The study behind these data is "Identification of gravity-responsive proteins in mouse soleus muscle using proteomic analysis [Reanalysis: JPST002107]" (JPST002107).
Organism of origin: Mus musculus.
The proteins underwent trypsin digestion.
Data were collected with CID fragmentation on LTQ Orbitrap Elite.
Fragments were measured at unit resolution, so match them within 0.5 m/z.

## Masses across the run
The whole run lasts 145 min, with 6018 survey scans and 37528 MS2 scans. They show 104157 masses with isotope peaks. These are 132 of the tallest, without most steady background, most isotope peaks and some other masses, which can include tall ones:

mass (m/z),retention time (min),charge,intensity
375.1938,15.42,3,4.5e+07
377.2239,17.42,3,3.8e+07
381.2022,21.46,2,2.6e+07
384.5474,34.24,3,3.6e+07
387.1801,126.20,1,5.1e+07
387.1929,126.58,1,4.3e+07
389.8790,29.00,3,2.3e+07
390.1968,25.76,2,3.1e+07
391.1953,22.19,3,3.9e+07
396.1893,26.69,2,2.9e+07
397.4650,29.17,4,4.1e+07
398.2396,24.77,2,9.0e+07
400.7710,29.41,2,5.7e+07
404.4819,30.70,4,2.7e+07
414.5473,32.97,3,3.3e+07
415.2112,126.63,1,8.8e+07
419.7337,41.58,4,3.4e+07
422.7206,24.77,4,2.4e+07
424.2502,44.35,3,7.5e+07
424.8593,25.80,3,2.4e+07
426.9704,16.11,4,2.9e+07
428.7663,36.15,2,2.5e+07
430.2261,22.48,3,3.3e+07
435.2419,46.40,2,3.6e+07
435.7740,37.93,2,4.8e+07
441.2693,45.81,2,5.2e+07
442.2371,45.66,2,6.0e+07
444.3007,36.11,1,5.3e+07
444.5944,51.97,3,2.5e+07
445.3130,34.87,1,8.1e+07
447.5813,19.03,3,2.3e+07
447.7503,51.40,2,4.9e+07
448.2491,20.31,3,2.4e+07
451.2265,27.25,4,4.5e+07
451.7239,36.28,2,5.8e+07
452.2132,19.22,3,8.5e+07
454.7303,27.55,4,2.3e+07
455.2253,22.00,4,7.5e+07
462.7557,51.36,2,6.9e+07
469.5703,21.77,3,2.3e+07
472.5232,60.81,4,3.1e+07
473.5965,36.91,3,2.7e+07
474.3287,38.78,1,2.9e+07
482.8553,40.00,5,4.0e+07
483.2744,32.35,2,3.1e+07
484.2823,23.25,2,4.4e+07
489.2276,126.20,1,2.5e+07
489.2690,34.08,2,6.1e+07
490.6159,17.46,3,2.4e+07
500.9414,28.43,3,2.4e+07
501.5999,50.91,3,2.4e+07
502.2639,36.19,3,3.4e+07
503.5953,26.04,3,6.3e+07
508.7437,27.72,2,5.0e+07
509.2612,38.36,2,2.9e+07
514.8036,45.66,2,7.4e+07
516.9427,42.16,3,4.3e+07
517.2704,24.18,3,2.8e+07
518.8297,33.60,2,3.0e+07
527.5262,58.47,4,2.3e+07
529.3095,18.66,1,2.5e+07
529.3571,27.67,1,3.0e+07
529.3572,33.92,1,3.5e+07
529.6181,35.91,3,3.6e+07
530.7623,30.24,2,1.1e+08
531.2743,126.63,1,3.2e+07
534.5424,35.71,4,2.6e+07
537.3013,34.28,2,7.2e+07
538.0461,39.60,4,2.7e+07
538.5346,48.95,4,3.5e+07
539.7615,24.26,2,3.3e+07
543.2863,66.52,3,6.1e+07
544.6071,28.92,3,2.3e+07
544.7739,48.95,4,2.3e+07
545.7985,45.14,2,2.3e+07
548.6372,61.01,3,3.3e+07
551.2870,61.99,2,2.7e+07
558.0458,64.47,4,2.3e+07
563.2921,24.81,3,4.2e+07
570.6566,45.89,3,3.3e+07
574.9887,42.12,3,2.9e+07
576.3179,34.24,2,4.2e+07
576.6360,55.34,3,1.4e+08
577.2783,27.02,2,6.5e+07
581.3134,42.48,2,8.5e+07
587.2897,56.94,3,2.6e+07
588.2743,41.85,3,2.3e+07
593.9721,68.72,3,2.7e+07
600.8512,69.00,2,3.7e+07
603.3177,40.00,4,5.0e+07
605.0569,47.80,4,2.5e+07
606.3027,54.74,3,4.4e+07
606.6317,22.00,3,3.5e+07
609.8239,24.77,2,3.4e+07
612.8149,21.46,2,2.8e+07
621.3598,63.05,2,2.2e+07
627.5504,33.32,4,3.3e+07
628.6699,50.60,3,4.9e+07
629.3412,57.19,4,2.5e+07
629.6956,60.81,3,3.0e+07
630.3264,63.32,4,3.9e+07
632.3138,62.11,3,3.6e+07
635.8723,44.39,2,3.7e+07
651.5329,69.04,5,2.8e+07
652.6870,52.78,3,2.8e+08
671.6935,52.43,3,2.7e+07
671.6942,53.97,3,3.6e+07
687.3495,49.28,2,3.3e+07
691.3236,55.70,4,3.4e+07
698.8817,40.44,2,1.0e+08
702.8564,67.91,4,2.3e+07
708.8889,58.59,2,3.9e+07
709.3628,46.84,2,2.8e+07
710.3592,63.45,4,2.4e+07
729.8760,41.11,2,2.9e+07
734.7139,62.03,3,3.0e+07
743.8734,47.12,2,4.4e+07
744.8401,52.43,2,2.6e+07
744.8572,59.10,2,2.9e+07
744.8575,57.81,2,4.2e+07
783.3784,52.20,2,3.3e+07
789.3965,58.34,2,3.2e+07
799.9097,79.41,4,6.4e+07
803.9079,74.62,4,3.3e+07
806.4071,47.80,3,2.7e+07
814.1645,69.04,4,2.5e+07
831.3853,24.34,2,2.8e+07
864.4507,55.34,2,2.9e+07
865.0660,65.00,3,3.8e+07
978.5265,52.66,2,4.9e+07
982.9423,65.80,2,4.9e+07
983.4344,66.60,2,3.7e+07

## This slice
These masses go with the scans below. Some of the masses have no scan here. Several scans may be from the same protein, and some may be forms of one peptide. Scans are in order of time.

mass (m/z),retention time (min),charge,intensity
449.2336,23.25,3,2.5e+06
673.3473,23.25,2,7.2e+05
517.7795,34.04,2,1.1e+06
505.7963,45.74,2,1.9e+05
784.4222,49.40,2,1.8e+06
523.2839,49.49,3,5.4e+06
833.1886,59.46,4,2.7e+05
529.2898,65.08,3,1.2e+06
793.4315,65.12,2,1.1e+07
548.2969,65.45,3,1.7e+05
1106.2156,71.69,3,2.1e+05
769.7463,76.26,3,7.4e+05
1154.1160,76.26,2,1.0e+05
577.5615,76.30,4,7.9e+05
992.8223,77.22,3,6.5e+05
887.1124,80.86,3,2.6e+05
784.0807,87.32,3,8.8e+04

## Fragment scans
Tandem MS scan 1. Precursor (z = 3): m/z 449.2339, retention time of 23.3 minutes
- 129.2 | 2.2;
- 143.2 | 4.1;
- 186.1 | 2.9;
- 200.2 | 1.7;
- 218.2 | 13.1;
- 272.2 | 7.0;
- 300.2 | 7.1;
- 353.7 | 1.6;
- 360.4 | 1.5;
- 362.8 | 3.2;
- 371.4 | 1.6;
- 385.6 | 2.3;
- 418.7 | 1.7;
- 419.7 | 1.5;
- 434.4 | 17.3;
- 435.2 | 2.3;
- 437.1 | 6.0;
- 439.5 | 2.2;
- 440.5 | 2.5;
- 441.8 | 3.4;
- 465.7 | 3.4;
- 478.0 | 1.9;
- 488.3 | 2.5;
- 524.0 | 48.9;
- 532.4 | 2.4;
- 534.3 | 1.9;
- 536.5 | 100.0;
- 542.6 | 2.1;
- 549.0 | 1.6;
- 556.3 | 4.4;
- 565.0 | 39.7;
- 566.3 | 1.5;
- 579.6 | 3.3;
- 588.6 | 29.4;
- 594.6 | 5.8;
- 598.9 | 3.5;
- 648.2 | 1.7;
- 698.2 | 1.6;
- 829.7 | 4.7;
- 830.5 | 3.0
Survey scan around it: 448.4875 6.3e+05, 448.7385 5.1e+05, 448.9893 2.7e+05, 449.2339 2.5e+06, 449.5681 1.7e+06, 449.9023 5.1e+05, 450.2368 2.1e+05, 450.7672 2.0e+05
Putative peptide: [+57.0215]-IEAQNRPFDAK
Confidence in the match: very likely, 85%
Peak identities: y1-H2O+ at 129.2, a1+ at 143.2, y2+ at 218.2, a2+ at 272.2, b2+ at 300.2, y8++ at 488.3, y9++ at 524.0, b9++ at 565.0, y10++ at 588.6

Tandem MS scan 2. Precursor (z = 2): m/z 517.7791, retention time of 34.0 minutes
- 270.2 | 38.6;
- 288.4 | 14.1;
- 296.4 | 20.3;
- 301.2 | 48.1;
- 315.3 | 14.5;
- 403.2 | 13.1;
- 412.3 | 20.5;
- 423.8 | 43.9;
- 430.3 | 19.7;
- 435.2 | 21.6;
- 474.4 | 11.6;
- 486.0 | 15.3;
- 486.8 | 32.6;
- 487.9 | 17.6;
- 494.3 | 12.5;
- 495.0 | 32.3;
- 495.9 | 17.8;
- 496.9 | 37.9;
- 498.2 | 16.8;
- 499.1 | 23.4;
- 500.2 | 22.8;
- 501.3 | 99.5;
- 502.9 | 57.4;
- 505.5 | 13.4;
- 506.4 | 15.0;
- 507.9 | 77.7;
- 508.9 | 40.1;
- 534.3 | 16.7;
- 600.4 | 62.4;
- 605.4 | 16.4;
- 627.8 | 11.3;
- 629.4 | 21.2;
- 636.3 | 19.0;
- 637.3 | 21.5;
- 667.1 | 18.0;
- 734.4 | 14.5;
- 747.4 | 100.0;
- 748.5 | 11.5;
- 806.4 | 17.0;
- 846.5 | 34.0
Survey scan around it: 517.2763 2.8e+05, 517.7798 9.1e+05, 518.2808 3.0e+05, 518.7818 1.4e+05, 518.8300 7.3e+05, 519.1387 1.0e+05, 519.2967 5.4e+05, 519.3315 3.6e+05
Putative peptide: no peptide assigned

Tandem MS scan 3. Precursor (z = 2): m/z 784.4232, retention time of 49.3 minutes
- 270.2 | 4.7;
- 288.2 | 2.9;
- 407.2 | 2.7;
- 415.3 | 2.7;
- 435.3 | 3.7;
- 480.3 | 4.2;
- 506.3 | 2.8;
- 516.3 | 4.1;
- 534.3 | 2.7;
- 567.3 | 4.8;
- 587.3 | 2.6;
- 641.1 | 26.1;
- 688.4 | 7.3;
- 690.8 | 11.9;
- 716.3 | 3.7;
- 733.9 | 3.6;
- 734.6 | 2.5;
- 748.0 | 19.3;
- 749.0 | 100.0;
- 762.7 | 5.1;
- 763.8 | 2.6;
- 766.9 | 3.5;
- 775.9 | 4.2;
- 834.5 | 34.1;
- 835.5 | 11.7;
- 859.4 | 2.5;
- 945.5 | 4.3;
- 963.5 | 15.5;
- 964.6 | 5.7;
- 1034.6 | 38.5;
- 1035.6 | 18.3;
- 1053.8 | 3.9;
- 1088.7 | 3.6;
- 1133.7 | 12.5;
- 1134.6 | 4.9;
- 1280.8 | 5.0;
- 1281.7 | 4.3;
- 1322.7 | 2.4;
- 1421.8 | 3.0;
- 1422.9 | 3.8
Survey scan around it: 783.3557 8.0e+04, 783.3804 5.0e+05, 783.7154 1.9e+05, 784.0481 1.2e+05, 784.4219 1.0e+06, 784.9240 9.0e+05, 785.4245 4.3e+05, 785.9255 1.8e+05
Putative peptide: TSVFVAEPKESFVK
Confidence in the match: near certain, 99%
Peak identities: b3-H2O+ at 270.2, b3+ at 288.2, a4+ at 407.2, b4+ at 435.3, y4+ at 480.3, a5+ at 506.3, b5-H2O+ at 516.3, b5+ at 534.3, y10++ at 567.3, b6-H2O+ at 587.3, y11++ at 641.1, y12++ at 690.8, b7-H2O+ at 716.3, y13++ at 733.9, y7+ at 834.5, y7+ isotope at 835.5, y8-H2O+ at 945.5, y8+ at 963.5, y8+ isotope at 964.6, y9+ at 1034.6, y9+ isotope at 1035.6, b10+ at 1088.7, y10+ at 1133.7, y10+ isotope at 1134.6, y11+ at 1280.8, y11+ isotope at 1281.7, b12+ at 1322.7, b13+ at 1421.8

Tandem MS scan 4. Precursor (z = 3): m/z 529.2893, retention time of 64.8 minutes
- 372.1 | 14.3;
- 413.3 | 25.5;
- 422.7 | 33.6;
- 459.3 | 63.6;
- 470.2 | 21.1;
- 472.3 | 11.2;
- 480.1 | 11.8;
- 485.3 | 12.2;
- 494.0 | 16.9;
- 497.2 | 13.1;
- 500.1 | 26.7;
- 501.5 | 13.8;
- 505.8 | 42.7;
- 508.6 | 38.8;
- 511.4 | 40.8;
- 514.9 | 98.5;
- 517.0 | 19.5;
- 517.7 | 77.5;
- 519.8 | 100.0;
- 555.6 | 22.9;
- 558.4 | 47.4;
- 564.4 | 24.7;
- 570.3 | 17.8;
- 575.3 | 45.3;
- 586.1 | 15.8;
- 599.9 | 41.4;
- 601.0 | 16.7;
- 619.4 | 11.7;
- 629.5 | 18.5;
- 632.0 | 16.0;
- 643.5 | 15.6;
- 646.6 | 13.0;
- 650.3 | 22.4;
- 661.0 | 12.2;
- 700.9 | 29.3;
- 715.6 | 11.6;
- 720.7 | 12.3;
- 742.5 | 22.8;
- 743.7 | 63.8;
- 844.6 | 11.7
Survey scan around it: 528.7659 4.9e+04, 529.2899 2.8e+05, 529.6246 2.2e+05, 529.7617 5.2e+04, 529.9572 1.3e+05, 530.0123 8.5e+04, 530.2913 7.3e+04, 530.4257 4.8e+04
Putative peptide: GQTVEQVTNAVGALAK
Confidence in the match: near certain, 99%
Peak identities: y5+ at 459.3, y10++ at 472.3, b10-H2O++ at 505.8, b10++ at 514.9, y6+ at 558.4, b11++ at 564.4, b13-H2O++ at 619.4, y7+ at 629.5, b6+ at 643.5, y14++ at 700.9, b15++ at 720.7, b7+ at 742.5, y9+ at 844.6

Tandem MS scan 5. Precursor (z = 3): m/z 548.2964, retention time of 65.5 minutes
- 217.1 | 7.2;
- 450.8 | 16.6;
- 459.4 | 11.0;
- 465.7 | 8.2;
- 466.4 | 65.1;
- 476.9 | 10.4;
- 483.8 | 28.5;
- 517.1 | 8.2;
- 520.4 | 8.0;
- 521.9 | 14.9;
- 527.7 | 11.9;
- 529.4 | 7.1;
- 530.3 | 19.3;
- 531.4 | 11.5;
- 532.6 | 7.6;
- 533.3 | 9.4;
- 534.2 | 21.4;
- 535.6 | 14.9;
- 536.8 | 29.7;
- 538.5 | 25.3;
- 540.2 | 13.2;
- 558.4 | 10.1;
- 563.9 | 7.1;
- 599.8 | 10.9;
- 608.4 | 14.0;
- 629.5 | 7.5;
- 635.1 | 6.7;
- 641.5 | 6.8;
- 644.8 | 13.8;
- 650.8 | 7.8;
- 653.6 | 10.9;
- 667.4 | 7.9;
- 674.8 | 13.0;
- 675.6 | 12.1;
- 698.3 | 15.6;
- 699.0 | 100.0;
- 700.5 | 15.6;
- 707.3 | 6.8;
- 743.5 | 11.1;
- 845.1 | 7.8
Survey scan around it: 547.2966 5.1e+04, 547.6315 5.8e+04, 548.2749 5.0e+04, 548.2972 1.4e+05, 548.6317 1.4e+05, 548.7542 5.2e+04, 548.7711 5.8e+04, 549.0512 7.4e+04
Putative peptide: [+57.0215]-GQTVEQVTNAVGALAK
Confidence in the match: long shot, 35%
Peak identities: b8++ at 450.8, y5+ at 459.4, y11++ at 536.8, y6+ at 558.4, y7+ at 629.5, y13-H2O++ at 641.5, y13++ at 650.8, b6+ at 700.5, y8+ at 743.5

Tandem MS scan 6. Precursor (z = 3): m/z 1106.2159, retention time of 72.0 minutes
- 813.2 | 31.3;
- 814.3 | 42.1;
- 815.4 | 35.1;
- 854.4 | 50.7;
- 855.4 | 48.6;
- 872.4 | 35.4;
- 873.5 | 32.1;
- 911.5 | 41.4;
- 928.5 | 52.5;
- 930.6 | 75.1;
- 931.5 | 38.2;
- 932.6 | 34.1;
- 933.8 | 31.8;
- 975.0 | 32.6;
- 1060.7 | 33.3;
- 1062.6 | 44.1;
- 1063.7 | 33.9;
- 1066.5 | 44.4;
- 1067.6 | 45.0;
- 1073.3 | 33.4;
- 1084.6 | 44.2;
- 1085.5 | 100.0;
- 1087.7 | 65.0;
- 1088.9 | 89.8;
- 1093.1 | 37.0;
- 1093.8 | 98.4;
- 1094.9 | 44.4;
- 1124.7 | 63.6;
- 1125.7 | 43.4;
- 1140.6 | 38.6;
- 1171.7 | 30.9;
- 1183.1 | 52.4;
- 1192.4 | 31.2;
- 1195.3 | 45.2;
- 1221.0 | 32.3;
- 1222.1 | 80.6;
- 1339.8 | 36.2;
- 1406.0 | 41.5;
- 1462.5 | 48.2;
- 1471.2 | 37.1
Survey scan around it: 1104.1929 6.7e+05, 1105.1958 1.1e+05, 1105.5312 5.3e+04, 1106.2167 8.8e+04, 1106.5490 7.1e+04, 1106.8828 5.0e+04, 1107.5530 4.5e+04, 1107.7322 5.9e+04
Putative peptide: [+57.0215]-QREEQAEPDGTEVADKAAYLQGLNSADLLK
Confidence in the match: long shot, 35%
Peak identities: b7+ at 928.5, y9+ at 930.6, y9+ isotope at 931.5, y20++ at 1060.7, b9+ at 1140.6, y11+ at 1171.7, y23++ at 1195.3, y13+ at 1406.0

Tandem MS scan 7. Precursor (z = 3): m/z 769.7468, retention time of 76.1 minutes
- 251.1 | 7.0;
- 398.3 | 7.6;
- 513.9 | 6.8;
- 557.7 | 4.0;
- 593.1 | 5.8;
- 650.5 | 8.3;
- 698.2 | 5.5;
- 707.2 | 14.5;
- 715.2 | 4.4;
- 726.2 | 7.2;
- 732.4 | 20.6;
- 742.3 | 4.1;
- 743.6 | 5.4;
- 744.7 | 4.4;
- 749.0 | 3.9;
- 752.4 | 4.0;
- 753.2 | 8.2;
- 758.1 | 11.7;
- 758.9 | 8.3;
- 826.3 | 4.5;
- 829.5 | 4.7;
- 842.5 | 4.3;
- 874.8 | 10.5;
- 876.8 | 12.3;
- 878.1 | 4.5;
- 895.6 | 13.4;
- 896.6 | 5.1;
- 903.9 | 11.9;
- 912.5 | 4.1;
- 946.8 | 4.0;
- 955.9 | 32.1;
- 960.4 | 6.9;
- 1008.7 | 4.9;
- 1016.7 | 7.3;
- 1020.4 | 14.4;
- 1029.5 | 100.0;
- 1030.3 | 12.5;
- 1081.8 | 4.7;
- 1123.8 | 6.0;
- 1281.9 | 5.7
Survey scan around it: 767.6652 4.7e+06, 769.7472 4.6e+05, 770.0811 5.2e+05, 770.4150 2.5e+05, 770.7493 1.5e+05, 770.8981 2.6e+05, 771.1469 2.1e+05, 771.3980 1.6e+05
Putative peptide: IHFGTTGKLASADIETYLLEK
Confidence in the match: near certain, 99%
Peak identities: b2+ at 251.1, b3+ at 398.3, b10++ at 513.9, b11++ at 557.7, b12++ at 593.1, b13++ at 650.5, b14-H2O++ at 698.2, b14++ at 707.2, y20+++ at 732.4, y15++ at 826.3, b8+ at 842.5, y16++ at 876.8, y7+ at 895.6, y7+ isotope at 896.6, b17++ at 903.9, y18-H2O++ at 946.8, y18++ at 955.9, b18++ at 960.4, b19++ at 1016.7, y19-H2O++ at 1020.4, y19++ at 1029.5, y9+ at 1123.8

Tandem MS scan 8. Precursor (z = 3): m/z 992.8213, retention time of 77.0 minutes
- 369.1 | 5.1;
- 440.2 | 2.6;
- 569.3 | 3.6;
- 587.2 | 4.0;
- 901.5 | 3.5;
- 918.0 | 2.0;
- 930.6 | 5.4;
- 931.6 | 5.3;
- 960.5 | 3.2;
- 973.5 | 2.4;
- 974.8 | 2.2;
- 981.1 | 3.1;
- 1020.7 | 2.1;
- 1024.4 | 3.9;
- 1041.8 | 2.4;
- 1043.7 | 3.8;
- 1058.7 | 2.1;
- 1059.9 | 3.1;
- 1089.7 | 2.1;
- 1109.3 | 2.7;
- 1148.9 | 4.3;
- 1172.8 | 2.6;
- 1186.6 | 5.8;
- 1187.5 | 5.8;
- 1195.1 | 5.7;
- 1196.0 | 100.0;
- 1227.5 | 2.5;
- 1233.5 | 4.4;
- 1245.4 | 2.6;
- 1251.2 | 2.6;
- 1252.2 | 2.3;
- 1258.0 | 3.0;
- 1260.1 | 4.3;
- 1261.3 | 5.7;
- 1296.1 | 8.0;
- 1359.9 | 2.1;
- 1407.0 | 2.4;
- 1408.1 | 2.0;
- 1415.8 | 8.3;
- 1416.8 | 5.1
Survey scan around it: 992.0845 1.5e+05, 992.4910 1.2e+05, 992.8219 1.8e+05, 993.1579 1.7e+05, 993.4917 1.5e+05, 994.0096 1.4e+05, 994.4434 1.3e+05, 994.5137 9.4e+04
Putative peptide: EEQAEPDGTEVADKAAYLQ[+0.9840]GLNSADLLK
Confidence in the match: toss-up, 50%
Competing matches: EEQAEPDGTEVADKAAYLQGLN[+0.9840]SADLLK - long shot, 30%
The doubt is over which residue is modified.
Peak identities for the first candidate: b3-H2O+ at 369.1, b4-H2O+ at 440.2, b5-H2O+ at 569.3, y9+ at 930.6, y21++ at 1089.7, b21++ at 1109.3, y11+ at 1172.8, y23++ at 1196.0, y24++ at 1260.1, y26++ at 1359.9, b27++ at 1415.8

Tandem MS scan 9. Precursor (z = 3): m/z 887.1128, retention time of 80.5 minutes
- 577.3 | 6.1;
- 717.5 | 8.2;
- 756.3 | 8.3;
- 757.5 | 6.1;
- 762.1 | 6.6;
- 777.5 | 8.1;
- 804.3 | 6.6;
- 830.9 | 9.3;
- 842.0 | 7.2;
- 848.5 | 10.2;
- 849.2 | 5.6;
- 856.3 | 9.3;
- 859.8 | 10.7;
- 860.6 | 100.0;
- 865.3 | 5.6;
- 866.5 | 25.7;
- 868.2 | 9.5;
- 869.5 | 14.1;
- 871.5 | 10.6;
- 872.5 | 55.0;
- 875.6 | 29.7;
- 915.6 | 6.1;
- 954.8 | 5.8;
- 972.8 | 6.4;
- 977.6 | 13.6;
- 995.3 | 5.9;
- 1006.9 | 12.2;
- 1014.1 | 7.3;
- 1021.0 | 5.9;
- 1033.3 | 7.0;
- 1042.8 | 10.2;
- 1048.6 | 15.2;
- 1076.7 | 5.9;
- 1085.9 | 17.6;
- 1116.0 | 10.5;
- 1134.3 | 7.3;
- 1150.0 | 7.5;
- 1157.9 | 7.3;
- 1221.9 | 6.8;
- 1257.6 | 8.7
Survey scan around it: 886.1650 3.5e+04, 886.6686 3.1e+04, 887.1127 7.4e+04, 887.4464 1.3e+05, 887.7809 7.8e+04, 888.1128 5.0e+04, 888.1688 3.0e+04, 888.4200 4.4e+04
Putative peptide: [+57.0215]-SSVKTLAYLFSGAQTAEAEASSGGAAK
Confidence in the match: long shot, 20%
Competing matches: SSVK[+57.0215]TLAYLFSGAQTAEAEASSGGAAK - long shot, 10%
The doubt is over which residue is modified.
Peak identities for the first candidate: y7+ at 577.3, b14++ at 756.3, y9+ at 777.5, b16++ at 842.0, y10+ at 848.5, y19-H2O++ at 868.2, y11+ at 977.6, b19++ at 1006.9, b20-H2O++ at 1033.3, y12+ at 1048.6, b21-H2O++ at 1076.7, b21++ at 1085.9, b23++ at 1157.9, b25++ at 1221.9

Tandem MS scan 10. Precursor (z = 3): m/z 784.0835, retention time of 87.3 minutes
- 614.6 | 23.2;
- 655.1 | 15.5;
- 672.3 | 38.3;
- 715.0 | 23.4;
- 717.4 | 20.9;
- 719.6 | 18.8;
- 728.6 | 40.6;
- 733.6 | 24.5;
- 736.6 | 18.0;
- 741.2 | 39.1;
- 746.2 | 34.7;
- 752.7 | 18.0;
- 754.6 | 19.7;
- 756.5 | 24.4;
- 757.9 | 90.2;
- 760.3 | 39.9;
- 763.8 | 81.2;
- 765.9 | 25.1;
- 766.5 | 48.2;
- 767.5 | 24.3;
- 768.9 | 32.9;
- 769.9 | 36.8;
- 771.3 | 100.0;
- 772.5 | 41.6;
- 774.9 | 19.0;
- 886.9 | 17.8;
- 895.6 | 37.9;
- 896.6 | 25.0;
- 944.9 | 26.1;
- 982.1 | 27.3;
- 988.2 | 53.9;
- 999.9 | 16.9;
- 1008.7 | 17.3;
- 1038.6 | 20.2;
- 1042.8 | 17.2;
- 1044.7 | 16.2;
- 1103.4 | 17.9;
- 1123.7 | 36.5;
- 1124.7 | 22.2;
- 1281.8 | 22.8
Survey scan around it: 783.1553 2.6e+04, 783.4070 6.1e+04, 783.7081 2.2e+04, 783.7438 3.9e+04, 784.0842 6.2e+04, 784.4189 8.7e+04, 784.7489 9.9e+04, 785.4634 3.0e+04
Putative peptide: IHFGTTGK[+43.0058]LASADIETYLLEK
Confidence in the match: long shot, 30%
Competing matches: [+43.0058]-IHFGTTGKLASADIETYLLEK - long shot, 10%
The doubt is over which residue is modified.
Peak identities for the first candidate: b12++ at 614.6, b18+++ at 655.1, b13++ at 672.3, b14-H2O++ at 719.6, b14++ at 728.6, y13++ at 733.6, y6+ at 766.5, y6+ isotope at 767.5, y7+ at 895.6, y7+ isotope at 896.6, y8+ at 1008.7, y9+ at 1123.7, y9+ isotope at 1124.7, y11+ at 1281.8

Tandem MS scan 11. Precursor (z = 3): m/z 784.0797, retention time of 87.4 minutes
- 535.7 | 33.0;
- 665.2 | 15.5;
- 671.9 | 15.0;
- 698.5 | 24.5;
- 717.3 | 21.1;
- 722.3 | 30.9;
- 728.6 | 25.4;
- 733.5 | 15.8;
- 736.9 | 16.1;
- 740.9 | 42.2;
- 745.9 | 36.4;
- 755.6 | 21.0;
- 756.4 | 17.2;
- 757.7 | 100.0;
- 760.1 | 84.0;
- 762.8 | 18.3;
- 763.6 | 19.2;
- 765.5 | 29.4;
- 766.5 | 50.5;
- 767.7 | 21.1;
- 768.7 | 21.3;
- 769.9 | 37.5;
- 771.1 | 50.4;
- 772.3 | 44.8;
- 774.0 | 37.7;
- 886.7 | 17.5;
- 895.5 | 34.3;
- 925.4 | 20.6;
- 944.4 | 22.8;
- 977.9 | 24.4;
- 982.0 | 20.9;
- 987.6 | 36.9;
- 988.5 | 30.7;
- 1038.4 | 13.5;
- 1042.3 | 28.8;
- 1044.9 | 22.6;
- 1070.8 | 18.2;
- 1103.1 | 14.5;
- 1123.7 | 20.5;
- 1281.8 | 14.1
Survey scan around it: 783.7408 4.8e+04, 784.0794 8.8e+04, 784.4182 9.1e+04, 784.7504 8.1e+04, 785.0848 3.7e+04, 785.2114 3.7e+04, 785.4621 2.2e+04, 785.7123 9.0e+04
Putative peptide: IHFGTTGK[+43.0058]LASADIETYLLEK
Confidence in the match: long shot, 25%
Competing matches: [+43.0058]-IHFGTTGKLASADIETYLLEK - long shot, 15%
The doubt is over which residue is modified.
Peak identities for the first candidate: b10++ at 535.7, y5+ at 665.2, b13++ at 671.9, b14++ at 728.6, y13++ at 733.5, y6+ at 766.5, y7+ at 895.5, b17++ at 925.4, b19++ at 1038.4, y9+ at 1123.7, y11+ at 1281.8

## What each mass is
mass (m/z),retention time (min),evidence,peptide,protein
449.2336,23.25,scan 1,[+57.0215]-IEAQNRPFDAK,Myh2
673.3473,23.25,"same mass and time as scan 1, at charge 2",[+57.0215]-IEAQNRPFDAK,Myh2
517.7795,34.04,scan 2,unlabelled,-
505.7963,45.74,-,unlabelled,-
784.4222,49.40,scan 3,TSVFVAEPKESFVK,Myh2
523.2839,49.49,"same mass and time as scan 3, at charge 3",TSVFVAEPKESFVK,Myh2
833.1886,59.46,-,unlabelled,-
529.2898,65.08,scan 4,GQTVEQVTNAVGALAK,Myh2
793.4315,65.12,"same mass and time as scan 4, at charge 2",GQTVEQVTNAVGALAK,Myh2
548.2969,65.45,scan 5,[+57.0215]-GQTVEQVTNAVGALAK (only a guess),"Myh2, if the peptide is right"
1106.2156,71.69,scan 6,[+57.0215]-QREEQAEPDGTEVADKAAYLQGLNSADLLK (only a guess),"Myh2, if the peptide is right"
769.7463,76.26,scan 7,IHFGTTGKLASADIETYLLEK,Myh2 (or a close relative)
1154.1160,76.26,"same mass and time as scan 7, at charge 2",IHFGTTGKLASADIETYLLEK,Myh2 (or a close relative)
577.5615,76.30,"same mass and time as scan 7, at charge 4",IHFGTTGKLASADIETYLLEK,Myh2 (or a close relative)
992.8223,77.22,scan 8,EEQAEPDGTEVADKAAYLQ[+0.9840]GLNSADLLK (only a guess),"Myh2, if the peptide is right"
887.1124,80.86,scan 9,[+57.0215]-SSVKTLAYLFSGAQTAEAEASSGGAAK (only a guess),"Myh2, if the peptide is right"
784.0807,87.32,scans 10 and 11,IHFGTTGK[+43.0058]LASADIETYLLEK (only a guess),"Myh2 (or a close relative), if the peptide is right"

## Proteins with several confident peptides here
- Scans 1, 3, 4 and 7: 4 peptides of Myosin-2 (Myh2, G3UW82). These scans cover residues 25-49, 253-273 and 417-432 of its 1942 residues. 1 of the peptides could also come from a close relative. Scans 5, 6, 8, 9, 10 and 11 may belong here too.